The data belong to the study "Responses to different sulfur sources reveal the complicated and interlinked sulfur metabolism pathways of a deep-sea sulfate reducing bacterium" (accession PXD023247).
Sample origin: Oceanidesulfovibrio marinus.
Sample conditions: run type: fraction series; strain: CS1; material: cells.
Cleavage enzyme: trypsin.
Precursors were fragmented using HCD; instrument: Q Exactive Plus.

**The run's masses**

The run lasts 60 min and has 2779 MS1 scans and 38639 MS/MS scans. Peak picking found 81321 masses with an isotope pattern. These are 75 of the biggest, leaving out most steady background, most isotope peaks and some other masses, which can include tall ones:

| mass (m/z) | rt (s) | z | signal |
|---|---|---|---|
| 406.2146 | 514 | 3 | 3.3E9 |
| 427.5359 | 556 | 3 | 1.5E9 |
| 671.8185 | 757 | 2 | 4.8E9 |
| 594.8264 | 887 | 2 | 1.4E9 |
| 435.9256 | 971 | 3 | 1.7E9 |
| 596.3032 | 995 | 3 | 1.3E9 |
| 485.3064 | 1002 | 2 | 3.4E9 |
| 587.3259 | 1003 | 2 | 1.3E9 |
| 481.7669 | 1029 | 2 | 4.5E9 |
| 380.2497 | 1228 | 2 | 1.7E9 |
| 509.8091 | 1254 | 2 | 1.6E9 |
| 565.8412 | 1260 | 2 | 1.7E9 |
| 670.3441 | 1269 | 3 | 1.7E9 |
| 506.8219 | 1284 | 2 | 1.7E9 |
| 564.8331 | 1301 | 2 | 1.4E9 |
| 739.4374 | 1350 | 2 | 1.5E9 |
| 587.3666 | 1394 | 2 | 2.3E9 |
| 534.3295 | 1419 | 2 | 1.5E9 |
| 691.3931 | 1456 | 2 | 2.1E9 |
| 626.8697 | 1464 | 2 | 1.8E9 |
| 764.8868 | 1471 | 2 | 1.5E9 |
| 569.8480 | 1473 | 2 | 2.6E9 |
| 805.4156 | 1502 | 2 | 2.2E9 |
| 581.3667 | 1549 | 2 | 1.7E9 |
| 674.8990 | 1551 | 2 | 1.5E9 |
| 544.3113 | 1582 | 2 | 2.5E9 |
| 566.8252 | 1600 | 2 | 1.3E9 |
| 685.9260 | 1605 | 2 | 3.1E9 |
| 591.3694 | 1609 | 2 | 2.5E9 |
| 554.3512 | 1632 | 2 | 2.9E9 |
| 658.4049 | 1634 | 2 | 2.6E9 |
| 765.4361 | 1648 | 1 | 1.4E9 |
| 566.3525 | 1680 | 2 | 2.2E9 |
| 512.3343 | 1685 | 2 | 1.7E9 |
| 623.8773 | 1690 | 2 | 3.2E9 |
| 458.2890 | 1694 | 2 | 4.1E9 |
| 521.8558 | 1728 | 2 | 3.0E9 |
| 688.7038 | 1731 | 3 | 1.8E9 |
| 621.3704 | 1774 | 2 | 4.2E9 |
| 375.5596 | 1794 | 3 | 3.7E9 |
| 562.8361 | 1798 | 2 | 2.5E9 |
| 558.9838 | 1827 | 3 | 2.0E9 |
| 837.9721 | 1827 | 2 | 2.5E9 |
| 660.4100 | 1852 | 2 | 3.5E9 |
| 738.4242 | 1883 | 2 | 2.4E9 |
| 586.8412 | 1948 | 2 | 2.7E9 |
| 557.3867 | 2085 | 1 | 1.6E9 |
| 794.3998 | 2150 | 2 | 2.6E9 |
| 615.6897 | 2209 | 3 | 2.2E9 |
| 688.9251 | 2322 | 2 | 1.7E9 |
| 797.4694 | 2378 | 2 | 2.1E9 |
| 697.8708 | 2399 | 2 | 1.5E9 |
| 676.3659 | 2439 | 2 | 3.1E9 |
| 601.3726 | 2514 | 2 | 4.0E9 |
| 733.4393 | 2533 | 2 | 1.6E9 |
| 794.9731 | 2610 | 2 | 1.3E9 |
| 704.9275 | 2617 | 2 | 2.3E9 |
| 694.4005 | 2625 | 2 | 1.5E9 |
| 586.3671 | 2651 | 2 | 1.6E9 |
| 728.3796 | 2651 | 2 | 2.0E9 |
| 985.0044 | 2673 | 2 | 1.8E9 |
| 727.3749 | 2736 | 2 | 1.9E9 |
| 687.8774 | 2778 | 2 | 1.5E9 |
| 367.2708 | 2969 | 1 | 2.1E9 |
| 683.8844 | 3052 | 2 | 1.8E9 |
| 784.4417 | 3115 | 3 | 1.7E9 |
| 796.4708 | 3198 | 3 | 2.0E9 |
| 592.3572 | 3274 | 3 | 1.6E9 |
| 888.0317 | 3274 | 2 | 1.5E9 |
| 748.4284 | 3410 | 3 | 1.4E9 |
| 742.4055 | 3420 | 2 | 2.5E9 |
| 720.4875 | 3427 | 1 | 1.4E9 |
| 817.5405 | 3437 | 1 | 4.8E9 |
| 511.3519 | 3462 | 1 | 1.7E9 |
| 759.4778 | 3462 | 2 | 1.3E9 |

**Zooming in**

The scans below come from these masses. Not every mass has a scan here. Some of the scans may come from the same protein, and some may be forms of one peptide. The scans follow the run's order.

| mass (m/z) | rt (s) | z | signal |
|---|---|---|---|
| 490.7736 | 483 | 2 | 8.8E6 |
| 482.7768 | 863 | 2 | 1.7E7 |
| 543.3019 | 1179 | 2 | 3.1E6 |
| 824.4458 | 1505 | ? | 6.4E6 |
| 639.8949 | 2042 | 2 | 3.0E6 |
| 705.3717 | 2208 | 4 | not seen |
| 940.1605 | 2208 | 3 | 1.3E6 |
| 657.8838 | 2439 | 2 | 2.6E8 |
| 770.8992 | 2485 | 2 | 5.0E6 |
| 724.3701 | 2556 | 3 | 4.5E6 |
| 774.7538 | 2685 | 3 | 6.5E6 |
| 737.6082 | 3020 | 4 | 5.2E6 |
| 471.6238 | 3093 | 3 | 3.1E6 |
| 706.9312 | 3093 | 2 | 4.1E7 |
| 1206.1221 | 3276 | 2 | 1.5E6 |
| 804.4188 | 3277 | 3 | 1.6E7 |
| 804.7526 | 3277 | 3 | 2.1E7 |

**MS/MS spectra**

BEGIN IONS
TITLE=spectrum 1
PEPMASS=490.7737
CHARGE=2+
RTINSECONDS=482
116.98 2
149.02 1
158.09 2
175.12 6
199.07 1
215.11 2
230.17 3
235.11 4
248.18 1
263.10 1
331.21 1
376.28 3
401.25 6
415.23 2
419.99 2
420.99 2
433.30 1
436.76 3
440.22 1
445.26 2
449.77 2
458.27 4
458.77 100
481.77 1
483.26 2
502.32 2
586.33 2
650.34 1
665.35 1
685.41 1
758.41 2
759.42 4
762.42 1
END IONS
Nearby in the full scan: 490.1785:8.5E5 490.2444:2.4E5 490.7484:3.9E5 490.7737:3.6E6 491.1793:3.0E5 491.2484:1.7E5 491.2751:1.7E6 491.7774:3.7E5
Candidate sequences:
  [TMT6plex]-TAM[Oxidation]TVGR - likely, 65%
Source protein: HAMP domain-containing protein (E8L03_16170, A0ABX6NJH4), if the peptide is right
Labelled peaks:
- y1-NH3, 158.09
- y1, 175.12
- y2-NH3, 215.11
- tag ion, 230.17
- b1, 331.21
- y4-NH3, 415.23
- parent-CH4SO++, 458.77
- parent-H2O++, 481.77
- y6-CH4SO, 586.33
- b4, 650.34
- b5-CH4SO, 685.41

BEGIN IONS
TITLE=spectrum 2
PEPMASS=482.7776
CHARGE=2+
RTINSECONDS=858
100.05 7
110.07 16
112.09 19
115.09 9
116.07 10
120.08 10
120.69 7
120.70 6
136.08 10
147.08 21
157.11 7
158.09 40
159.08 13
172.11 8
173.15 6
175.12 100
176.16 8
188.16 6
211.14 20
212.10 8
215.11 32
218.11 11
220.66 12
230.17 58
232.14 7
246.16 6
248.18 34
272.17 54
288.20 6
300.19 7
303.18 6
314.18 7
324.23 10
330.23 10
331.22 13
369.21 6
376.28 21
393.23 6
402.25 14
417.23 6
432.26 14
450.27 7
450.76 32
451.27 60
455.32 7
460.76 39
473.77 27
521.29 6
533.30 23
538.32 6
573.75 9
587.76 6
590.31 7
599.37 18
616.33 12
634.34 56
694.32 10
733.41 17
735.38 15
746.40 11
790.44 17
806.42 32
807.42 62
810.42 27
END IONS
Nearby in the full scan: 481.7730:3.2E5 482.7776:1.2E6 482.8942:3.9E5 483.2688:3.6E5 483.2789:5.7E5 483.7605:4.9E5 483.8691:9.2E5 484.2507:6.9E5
Candidate sequences:
  [TMT6plex]-TAMTVGR - near certain, 98%
Source protein: HAMP domain-containing protein (E8L03_16170, A0ABX6NJH4)
Labelled peaks:
- R-NH3 immonium, 112.09
- y1-H2O, 157.11
- y1-NH3, 158.09
- y1, 175.12
- y2-NH3, 215.11
- tag ion, 230.17
- y2, 232.14
- y3-NH3, 314.18
- b1, 331.22
- b2, 402.25
- y4, 432.26
- parent-H2O++, 473.77
- b3, 533.30
- b4-H2O, 616.33
- b4, 634.34
- b5, 733.41
- b6, 790.44

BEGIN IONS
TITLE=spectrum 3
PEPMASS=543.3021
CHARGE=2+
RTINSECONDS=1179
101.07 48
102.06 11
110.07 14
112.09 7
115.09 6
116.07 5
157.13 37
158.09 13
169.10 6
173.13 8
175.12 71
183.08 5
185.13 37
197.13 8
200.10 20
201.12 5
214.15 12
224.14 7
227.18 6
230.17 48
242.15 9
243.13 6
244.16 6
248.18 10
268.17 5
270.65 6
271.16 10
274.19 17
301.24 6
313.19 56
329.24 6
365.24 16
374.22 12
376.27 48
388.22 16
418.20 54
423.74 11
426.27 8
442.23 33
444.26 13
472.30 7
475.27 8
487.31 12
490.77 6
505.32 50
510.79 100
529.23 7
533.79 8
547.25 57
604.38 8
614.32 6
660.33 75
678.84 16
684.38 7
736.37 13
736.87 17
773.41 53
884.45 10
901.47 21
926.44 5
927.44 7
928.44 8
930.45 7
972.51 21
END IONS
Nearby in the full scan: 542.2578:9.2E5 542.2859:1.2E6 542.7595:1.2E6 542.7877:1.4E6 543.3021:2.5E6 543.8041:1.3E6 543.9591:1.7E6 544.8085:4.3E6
Candidate sequences:
  IAQLLEGGER - near certain, 99%
Source protein: XdhC family protein (DQK91_11385, A0A6P1ZHF5)
Labelled peaks:
- Q immonium, 101.07
- E immonium, 102.06
- R-NH3 immonium, 112.09
- a2, 157.13
- y1-NH3, 158.09
- y1, 175.12
- b2, 185.13
- internal AQ, 200.10
- internal QL-CO, 214.15
- internal LL, 227.18
- internal QL, 242.15
- internal LE, 243.13
- b3, 313.19
- y4, 418.20
- b4, 426.27
- y8-H2O++, 442.23
- y5-H2O, 529.23
- y5, 547.25
- y6, 660.33
- y7, 773.41
- y8-NH3, 884.45
- y8, 901.47
- y9, 972.51

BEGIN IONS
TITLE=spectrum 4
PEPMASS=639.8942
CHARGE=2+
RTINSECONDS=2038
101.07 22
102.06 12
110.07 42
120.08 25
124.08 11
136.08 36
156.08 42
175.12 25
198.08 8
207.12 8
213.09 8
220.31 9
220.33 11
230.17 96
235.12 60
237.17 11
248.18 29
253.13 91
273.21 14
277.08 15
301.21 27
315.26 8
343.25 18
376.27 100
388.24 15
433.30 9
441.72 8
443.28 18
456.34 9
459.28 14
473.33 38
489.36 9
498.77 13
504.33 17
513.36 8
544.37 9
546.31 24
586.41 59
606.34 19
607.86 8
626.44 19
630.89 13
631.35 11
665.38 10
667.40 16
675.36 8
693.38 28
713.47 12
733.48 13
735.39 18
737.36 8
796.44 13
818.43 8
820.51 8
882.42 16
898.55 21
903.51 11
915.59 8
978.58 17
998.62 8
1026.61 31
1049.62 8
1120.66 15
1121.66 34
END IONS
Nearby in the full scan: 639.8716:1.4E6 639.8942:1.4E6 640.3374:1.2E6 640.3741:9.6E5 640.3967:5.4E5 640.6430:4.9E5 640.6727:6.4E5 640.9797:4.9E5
Candidate sequences:
  [TMT6plex]-ASASFPIK[TMT6plex] - near certain, 99%
Source protein: HAMP domain-containing protein (E8L03_16170, A0ABX6NJH4)
Labelled peaks:
- F immonium, 120.08
- tag ion, 230.17
- a1, 273.21
- b1, 301.21
- y1, 376.27
- b2, 388.24
- b3, 459.28
- y2, 489.36
- b4, 546.31
- y3, 586.41
- parent-H2O++, 630.89
- a5, 665.38
- b5-H2O, 675.36
- b5, 693.38
- y4, 733.48
- y5, 820.51
- b7, 903.51
- y7, 978.58

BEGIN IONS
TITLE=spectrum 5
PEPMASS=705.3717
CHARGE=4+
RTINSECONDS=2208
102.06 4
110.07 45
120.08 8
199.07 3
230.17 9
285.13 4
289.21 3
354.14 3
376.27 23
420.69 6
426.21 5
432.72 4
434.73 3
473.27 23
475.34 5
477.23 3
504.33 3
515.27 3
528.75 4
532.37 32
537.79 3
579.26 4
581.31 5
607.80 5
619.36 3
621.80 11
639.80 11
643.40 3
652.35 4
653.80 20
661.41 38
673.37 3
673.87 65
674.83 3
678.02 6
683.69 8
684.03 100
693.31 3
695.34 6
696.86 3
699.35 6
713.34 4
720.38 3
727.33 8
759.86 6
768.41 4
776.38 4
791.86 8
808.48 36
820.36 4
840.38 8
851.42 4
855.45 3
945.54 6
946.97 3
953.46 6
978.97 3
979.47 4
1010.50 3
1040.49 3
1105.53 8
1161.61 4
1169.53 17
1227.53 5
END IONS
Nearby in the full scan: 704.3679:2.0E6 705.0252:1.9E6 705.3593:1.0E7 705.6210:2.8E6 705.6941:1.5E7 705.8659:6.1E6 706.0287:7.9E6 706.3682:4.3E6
Candidate sequences:
  [TMT6plex]-TSAYTEQVAAGDLHANLDIDQK[TMT6plex] - very likely, 90%
Source protein: HAMP domain-containing protein (E8L03_16170, A0ABX6NJH4)
Labelled peaks:
- E immonium, 102.06
- H immonium, 110.07
- tag ion, 230.17
- y1, 376.27
- y2, 504.33
- y3, 619.36
- b4, 652.35
- y14++, 855.45
- b7, 1010.50

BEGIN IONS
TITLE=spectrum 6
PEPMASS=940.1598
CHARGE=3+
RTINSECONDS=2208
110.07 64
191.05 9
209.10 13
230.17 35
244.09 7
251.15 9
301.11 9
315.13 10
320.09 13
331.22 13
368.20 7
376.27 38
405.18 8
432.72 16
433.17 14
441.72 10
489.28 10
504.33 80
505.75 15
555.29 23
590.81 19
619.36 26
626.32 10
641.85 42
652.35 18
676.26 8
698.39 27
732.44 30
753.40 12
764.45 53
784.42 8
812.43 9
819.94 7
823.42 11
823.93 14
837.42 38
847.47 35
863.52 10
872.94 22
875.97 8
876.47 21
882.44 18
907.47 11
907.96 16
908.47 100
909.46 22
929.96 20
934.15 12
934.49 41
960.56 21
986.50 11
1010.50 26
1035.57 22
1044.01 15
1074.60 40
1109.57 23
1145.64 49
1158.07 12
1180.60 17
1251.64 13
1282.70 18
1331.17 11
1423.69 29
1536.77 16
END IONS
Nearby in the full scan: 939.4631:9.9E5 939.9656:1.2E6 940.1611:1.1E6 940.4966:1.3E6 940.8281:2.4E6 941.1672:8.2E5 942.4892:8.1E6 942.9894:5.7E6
The same neutral mass as scan 5, at another charge and at about the same time. Recurring here: scan 5's b4, b7, y1, y2 and y3.
Candidate sequences:
  [TMT6plex]-TSAYTEQVAAGDLHANLDIDQK[TMT6plex] - near certain, 99%
Source protein: HAMP domain-containing protein (E8L03_16170, A0ABX6NJH4)
Labelled peaks:
- H immonium, 110.07
- internal HA, 209.10
- tag ion, 230.17
- internal DQ, 244.09
- internal LH, 251.15
- internal AAGD, 315.13
- b1, 331.22
- y1, 376.27
- b3, 489.28
- y2, 504.33
- y3, 619.36
- y9++, 641.85
- b4, 652.35
- y10++, 698.39
- y4, 732.44
- b5, 753.40
- y12++, 784.42
- y13++, 819.94
- b14++, 837.42
- y5, 847.47
- b15++, 872.94
- b6, 882.44
- b16++, 929.96
- parent-H2O+++, 934.15
- parent-NH3+++, 934.49
- y6, 960.56
- b17++, 986.50
- b7, 1010.50
- b18++, 1044.01
- y7, 1074.60
- b8, 1109.57
- y8, 1145.64
- b20++, 1158.07
- b9, 1180.60
- b10, 1251.64
- y9, 1282.70
- b12, 1423.69
- b13, 1536.77

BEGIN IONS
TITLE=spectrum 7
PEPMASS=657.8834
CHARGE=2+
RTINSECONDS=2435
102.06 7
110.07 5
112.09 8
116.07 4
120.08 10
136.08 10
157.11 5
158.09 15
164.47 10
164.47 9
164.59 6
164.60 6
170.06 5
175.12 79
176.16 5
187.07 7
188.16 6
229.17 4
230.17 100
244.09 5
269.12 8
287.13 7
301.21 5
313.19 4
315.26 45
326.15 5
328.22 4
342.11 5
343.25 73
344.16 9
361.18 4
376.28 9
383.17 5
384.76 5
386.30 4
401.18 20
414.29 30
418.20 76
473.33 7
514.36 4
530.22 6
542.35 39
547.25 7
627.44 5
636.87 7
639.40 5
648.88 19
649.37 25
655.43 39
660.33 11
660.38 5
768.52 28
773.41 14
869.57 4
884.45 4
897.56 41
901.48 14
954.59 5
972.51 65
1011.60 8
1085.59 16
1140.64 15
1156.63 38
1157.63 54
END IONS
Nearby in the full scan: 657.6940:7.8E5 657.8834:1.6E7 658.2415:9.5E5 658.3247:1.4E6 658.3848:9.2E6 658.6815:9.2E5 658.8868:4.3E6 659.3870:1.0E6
Relative to scan 3, the neutral mass is about 229.16 Da heavier. Recurring here: that scan's y1, y4, y5, y6, y7, y8 and y9. Moved by the same mass: scan 3's b2 to 414.29, b3 to 542.35, b4 to 655.43.
Candidate sequences:
  [TMT6plex]-IAQLLEGGER - near certain, 99%
Source protein: XdhC family protein (DQK91_11385, A0A6P1ZHF5)
Labelled peaks:
- E immonium, 102.06
- R-NH3 immonium, 112.09
- y1-H2O, 157.11
- y1-NH3, 158.09
- y1, 175.12
- internal EG, 187.07
- tag ion, 230.17
- internal EGG, 244.09
- y2-NH3, 287.13
- internal AQL, 313.19
- a1, 315.26
- b1, 343.25
- y3-NH3, 344.16
- y3, 361.18
- a2, 386.30
- y4-NH3, 401.18
- b2, 414.29
- y4, 418.20
- a3, 514.36
- y5-NH3, 530.22
- b3, 542.35
- y5, 547.25
- a4, 627.44
- parent-H2O++, 648.88
- parent-NH3++, 649.37
- b4, 655.43
- y6, 660.33
- b5, 768.52
- y7, 773.41
- a6, 869.57
- y8-NH3, 884.45
- b6, 897.56
- y8, 901.48
- y9, 972.51
- b8, 1011.60
- b9, 1140.64

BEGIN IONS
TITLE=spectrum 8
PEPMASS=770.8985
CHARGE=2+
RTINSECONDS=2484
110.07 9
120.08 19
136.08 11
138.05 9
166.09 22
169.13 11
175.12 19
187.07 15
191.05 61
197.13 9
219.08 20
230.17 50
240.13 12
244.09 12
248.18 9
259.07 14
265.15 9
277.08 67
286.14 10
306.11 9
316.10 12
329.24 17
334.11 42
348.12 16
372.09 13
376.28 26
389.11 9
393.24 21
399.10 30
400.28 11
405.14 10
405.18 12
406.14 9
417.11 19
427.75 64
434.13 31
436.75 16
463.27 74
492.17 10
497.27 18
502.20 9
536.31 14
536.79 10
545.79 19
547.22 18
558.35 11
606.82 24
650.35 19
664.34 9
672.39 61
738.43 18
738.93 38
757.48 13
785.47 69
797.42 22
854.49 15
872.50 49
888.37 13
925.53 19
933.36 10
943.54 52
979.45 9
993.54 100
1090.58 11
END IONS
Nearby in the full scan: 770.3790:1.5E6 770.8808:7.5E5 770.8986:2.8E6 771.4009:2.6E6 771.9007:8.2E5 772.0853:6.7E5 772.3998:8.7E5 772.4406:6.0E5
Candidate sequences:
  [TMT6plex]-VAGTNISAM[Oxidation]EGVF - near certain, 99%
Source protein: HAMP domain-containing protein (E8L03_16170, A0ABX6NJH4)
Labelled peaks:
- F immonium, 120.08
- y1, 166.09
- tag ion, 230.17
- y2, 265.15
- internal EGV, 286.14
- internal SAM[Oxidation], 306.11
- internal M[Oxidation]EG-H2O, 316.10
- b1, 329.24
- internal M[Oxidation]EG, 334.11
- internal AM[Oxidation]E, 348.12
- b2, 400.28
- internal AM[Oxidation]EG, 405.14
- b4, 558.35
- b5, 672.39
- a6, 757.48
- b6, 785.47
- b7-H2O, 854.49
- b7, 872.50
- b8-H2O, 925.53
- b8, 943.54
- b9, 1090.58

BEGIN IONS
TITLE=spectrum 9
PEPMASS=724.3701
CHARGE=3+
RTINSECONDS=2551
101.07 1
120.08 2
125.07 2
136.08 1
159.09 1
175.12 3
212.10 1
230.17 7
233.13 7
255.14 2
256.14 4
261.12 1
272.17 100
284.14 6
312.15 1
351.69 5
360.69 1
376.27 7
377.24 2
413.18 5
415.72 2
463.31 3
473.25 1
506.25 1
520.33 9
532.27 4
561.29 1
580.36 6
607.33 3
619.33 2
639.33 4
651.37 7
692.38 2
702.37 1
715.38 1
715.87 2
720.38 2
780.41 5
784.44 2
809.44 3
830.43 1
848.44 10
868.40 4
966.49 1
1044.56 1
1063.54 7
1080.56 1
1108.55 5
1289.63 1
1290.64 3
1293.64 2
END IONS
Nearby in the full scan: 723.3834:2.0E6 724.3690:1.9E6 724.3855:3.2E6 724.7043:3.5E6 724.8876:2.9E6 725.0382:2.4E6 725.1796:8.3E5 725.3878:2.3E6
Candidate sequences:
  [TMT6plex]-EM[Oxidation]LTQPYPWEMGSK[TMT6plex] - near certain, 99%
Source protein: HAMP domain-containing protein (E8L03_16170, A0ABX6NJH4)
Labelled peaks:
- Q immonium, 101.07
- Y immonium, 136.08
- W immonium, 159.09
- tag ion, 230.17
- y1, 376.27
- internal PWE, 413.18
- y2, 463.31
- b2, 506.25
- y3, 520.33
- y7++, 532.27
- b3, 619.33
- y4, 651.37
- a4, 692.38
- b4-H2O, 702.37
- b4, 720.38
- y5, 780.41
- b5-CH4SO, 784.44
- b5-H2O, 830.43
- b5, 848.44
- y6, 966.49
- b7-CH4SO, 1044.56
- y7, 1063.54
- a7, 1080.56
- b7, 1108.55
Likely interfering peptide: [TMT6plex]-FFDNDGFK[TMT6plex], 2+, precursor 724.39. Ions: y3 580.36, b3 639.33, y5 809.44, b5 868.40

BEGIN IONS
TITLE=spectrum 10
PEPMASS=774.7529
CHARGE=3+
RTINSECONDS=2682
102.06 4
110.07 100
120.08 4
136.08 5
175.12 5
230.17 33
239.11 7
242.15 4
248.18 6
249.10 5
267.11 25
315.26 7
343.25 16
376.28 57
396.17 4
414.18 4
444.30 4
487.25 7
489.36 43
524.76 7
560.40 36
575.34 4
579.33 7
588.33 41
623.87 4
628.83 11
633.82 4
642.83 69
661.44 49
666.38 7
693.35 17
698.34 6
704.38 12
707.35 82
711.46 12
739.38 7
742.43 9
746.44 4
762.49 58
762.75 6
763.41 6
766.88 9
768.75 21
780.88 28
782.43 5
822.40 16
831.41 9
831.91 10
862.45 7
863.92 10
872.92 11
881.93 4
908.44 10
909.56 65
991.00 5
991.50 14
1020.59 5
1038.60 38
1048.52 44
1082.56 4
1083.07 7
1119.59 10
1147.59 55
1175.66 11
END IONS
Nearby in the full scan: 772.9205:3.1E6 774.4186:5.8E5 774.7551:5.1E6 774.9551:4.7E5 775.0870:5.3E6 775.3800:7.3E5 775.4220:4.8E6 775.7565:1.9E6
Candidate sequences:
  [TMT6plex]-ITMEASEGVHEFTTALK[TMT6plex] - near certain, 99%
Source protein: HAMP domain-containing protein (E8L03_16170, A0ABX6NJH4)
Labelled peaks:
- E immonium, 102.06
- H immonium, 110.07
- F immonium, 120.08
- tag ion, 230.17
- internal HE-CO, 239.11
- internal HE-H2O, 249.10
- internal HE, 267.11
- a1, 315.26
- b1, 343.25
- y1, 376.28
- internal HEF-H2O, 396.17
- internal HEF, 414.18
- b2, 444.30
- y2, 489.36
- y3, 560.40
- b3, 575.34
- y8-H2O++, 579.33
- y8++, 588.33
- b10-H2O++, 633.82
- b10++, 642.83
- y4, 661.44
- y10++, 666.38
- b11-H2O++, 698.34
- b4, 704.38
- b11++, 707.35
- y5, 762.49
- parent-H2O+++, 768.75
- b12++, 780.88
- b13-H2O++, 822.40
- b13++, 831.41
- b13++ isotope, 831.91
- b6, 862.45
- b14-H2O++, 872.92
- b14++, 881.93
- b15-H2O++, 908.44
- y6, 909.56
- b7, 991.50
- y7-H2O, 1020.59
- y7, 1038.60
- b8, 1048.52
- a9, 1119.59
- b9, 1147.59
- y8, 1175.66

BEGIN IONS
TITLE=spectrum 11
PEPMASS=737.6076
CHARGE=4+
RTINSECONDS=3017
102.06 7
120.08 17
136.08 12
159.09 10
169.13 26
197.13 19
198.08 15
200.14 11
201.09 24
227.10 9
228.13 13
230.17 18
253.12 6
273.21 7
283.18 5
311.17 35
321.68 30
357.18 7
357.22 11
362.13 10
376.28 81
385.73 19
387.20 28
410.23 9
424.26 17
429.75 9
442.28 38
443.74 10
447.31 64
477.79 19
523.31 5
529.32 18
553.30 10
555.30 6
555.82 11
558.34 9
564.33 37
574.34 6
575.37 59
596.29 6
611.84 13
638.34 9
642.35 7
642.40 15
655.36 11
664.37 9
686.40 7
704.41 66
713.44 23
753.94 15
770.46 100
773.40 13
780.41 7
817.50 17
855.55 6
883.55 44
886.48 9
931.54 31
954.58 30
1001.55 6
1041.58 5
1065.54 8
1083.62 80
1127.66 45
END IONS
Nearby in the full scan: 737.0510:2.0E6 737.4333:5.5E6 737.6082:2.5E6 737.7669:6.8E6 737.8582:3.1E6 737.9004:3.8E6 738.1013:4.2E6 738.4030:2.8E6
Candidate sequences: none found
Seems to contain ions of: [TMT6plex]-AIDIAGIAEPVNLEQAK[TMT6plex], 3+, precursor 737.43. Ions: y1 376.28, y2 447.31, b3 529.32, y3 575.37, b4 642.40, y4 704.41, b5 713.44, b6 770.46, y5 817.50, b7 883.55, y6 931.54, b8 954.58, b9 1083.62, y8 1127.66

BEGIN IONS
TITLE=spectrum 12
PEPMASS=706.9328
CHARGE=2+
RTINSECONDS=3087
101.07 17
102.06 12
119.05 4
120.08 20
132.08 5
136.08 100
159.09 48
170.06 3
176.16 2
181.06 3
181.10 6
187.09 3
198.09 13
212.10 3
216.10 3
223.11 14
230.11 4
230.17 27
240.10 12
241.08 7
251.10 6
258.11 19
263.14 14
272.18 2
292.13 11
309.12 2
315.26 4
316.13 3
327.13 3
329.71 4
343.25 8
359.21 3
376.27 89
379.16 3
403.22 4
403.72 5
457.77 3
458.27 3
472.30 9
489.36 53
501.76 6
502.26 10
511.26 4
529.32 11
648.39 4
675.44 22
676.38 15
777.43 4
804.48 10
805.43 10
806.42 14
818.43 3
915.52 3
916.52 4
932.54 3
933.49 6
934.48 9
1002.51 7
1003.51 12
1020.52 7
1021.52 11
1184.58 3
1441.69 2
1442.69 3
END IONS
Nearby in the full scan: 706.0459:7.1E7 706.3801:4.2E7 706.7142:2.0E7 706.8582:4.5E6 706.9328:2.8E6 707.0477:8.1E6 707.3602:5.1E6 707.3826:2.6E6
Candidate sequences:
  [TMT6plex]-EYLAAFLK[TMT6plex] - very likely, 90%
Source protein: HAMP domain-containing protein (E8L03_16170, A0ABX6NJH4)
Labelled peaks:
- E immonium, 102.06
- F immonium, 120.08
- Y immonium, 136.08
- tag ion, 230.17
- b1, 359.21
- y1, 376.27
- y2, 489.36
- b5, 777.43
Likely interfering peptide: [TMT6plex]-IEGFEQSYQEWLK[TMT6plex], 3+, precursor 705.71. Ions: b2 472.30, b3 529.32, y3 675.44, b4 676.38, y4 804.48, b5 805.43, y5 932.54, b6 933.49, b7 1020.52

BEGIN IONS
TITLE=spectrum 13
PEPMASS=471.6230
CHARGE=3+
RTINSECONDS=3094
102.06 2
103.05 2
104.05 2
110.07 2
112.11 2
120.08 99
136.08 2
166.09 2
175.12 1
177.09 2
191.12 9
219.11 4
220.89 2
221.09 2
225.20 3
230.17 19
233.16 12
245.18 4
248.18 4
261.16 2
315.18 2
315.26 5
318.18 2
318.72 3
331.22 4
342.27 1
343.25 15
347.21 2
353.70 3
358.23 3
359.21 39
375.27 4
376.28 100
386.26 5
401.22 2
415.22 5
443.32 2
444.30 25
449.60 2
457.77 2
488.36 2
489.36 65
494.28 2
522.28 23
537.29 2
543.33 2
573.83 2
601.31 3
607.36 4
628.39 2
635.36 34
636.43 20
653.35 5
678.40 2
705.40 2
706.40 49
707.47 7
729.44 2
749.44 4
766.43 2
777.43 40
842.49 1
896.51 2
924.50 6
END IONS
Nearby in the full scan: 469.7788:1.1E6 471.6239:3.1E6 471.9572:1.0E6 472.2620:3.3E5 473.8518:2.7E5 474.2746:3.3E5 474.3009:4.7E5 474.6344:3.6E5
Same neutral mass as scan 12, in a different charge state and at about the same time. Shared peaks include that scan's b1, b5, y1 and y2.
Candidate sequences:
  [TMT6plex]-EYLAAFLK[TMT6plex] - near certain, 99%
Source protein: HAMP domain-containing protein (E8L03_16170, A0ABX6NJH4)
Labelled peaks:
- E immonium, 102.06
- F immonium, 120.08
- Y immonium, 136.08
- internal AF-CO, 191.12
- internal AF, 219.11
- tag ion, 230.17
- internal FL-CO, 233.16
- y2++, 245.18
- internal FL, 261.16
- y3++, 318.72
- a1, 331.22
- b1, 359.21
- y1, 376.28
- y2, 489.36
- a2, 494.28
- b2, 522.28
- a3, 607.36
- b3, 635.36
- y3, 636.43
- a4, 678.40
- b4, 706.40
- y4, 707.47
- a5, 749.44
- b5, 777.43
- a6, 896.51
- b6, 924.50

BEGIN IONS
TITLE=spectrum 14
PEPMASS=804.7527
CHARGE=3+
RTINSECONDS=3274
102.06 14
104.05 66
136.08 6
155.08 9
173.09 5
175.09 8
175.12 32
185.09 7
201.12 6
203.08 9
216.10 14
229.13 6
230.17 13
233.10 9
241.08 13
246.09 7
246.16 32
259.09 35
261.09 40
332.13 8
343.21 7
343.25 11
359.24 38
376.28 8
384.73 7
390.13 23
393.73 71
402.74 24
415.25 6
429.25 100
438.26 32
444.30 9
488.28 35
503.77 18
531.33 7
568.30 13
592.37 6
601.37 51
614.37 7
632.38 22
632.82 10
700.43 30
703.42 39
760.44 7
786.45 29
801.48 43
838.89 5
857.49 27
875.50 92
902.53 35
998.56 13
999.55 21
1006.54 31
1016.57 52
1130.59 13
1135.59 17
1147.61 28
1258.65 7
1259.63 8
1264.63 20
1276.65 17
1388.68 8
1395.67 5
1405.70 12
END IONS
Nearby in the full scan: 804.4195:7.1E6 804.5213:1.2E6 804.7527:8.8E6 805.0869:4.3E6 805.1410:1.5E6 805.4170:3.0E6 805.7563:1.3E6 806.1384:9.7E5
Candidate sequences:
  [TMT6plex]-ITSTATAMEEMNTTVLEIAR picked at isotope +1 - near certain, 99%
Source protein: HAMP domain-containing protein (E8L03_16170, A0ABX6NJH4)
Labelled peaks:
- E immonium, 102.06
- M immonium, 104.05
- internal TA-H2O, 155.08
- internal TA, 173.09
- internal AM-CO, 175.09
- y1, 175.12
- internal TV, 201.12
- internal AM, 203.08
- internal NT, 216.10
- y2-NH3, 229.13
- tag ion, 230.17
- internal ME-CO, 233.10
- internal EE-H2O, 241.08
- internal MN, 246.09
- y2, 246.16
- internal EE, 259.09
- internal ME, 261.09
- internal AME, 332.13
- b1, 343.25
- y3, 359.24
- internal MEE, 390.13
- internal TTVL, 415.25
- b2, 444.30
- y4, 488.28
- b3, 531.33
- y5, 601.37
- b4-H2O, 614.37
- b4, 632.38
- y6, 700.43
- b5, 703.42
- b6-H2O, 786.45
- y7, 801.48
- b7-H2O, 857.49
- b7, 875.50
- y8, 902.53
- y9-H2O, 998.56
- y9-NH3, 999.55
- b8, 1006.54
- y9, 1016.57
- y10-NH3, 1130.59
- b9, 1135.59
- y10, 1147.61
- y11-H2O, 1258.65
- y11-NH3, 1259.63
- b10, 1264.63
- y11, 1276.65
- y12-NH3, 1388.68
- b11, 1395.67
- y12, 1405.70

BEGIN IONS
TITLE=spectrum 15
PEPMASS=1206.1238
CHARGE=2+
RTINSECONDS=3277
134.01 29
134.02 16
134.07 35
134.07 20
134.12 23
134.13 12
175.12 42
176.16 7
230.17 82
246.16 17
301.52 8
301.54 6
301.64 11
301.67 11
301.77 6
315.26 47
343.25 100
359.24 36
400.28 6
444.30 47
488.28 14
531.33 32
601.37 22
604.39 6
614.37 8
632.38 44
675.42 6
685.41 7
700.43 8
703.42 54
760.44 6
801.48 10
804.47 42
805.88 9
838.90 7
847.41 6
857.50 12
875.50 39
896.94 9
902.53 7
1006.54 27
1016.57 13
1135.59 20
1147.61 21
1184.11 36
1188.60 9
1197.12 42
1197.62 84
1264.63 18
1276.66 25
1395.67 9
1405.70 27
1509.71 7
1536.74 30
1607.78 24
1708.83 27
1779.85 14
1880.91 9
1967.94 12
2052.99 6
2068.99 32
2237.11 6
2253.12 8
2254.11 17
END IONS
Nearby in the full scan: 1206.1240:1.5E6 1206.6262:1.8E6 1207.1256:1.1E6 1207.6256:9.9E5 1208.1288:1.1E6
Candidate sequences:
  [TMT6plex]-ITSTATAMEEMNTTVLEIAR - near certain, 99%
Source protein: HAMP domain-containing protein (E8L03_16170, A0ABX6NJH4)
Labelled peaks:
- y1, 175.12
- tag ion, 230.17
- y2, 246.16
- a1, 315.26
- b1, 343.25
- y3, 359.24
- b2, 444.30
- y4, 488.28
- b3, 531.33
- y5, 601.37
- a4, 604.39
- b4-H2O, 614.37
- b4, 632.38
- a5, 675.42
- b5-H2O, 685.41
- y6, 700.43
- b5, 703.42
- y7, 801.48
- b6, 804.47
- b7-H2O, 857.50
- b7, 875.50
- y8, 902.53
- b8, 1006.54
- y9, 1016.57
- b9, 1135.59
- y10, 1147.61
- parent-H2O++, 1197.12
- parent-NH3++, 1197.62
- b10, 1264.63
- y11, 1276.66
- b11, 1395.67
- y12, 1405.70
- b12, 1509.71
- y13, 1536.74
- y14, 1607.78
- y15, 1708.83
- y16, 1779.85
- y17, 1880.91
- y18, 1967.94
- b17, 2052.99
- y19, 2068.99
- b19, 2237.11

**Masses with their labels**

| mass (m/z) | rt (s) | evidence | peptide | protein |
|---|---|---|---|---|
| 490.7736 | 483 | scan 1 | [TMT6plex]-TAM[Oxidation]TVGR (uncertain) | HAMP domain-containing protein (A0ABX6NJH4), if the peptide is right |
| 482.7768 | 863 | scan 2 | [TMT6plex]-TAMTVGR | HAMP domain-containing protein (A0ABX6NJH4) |
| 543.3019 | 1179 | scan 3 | IAQLLEGGER | XdhC family protein (A0A6P1ZHF5) |
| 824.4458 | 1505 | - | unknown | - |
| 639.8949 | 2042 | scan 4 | [TMT6plex]-ASASFPIK[TMT6plex] | HAMP domain-containing protein (A0ABX6NJH4) |
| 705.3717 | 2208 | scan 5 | [TMT6plex]-TSAYTEQVAAGDLHANLDIDQK[TMT6plex] | HAMP domain-containing protein (A0ABX6NJH4) |
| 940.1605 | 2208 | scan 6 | [TMT6plex]-TSAYTEQVAAGDLHANLDIDQK[TMT6plex] | HAMP domain-containing protein (A0ABX6NJH4) |
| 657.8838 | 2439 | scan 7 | [TMT6plex]-IAQLLEGGER | XdhC family protein (A0A6P1ZHF5) |
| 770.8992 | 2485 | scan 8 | [TMT6plex]-VAGTNISAM[Oxidation]EGVF | HAMP domain-containing protein (A0ABX6NJH4) |
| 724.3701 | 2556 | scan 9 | [TMT6plex]-EM[Oxidation]LTQPYPWEMGSK[TMT6plex] | HAMP domain-containing protein (A0ABX6NJH4) |
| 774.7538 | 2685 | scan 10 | [TMT6plex]-ITMEASEGVHEFTTALK[TMT6plex] | HAMP domain-containing protein (A0ABX6NJH4) |
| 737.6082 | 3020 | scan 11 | unknown | - |
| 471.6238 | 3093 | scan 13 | [TMT6plex]-EYLAAFLK[TMT6plex] | HAMP domain-containing protein (A0ABX6NJH4) |
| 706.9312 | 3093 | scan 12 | [TMT6plex]-EYLAAFLK[TMT6plex] | HAMP domain-containing protein (A0ABX6NJH4) |
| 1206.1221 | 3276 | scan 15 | [TMT6plex]-ITSTATAMEEMNTTVLEIAR | HAMP domain-containing protein (A0ABX6NJH4) |
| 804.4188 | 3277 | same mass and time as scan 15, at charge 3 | [TMT6plex]-ITSTATAMEEMNTTVLEIAR | HAMP domain-containing protein (A0ABX6NJH4) |
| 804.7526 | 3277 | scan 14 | [TMT6plex]-ITSTATAMEEMNTTVLEIAR picked at isotope +1 | HAMP domain-containing protein (A0ABX6NJH4) |

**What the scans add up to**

- Scans 2, 4, 5, 6, 8, 9, 10, 12, 13, 14 and 15: 8 peptides of HAMP domain-containing protein (E8L03_16170, A0ABX6NJH4). These scans cover residues 64-70, 89-96, 167-180, 185-192, 349-370, 469-488, 608-620 and 678-694 of its 715 residues. Scan 1 may belong here too.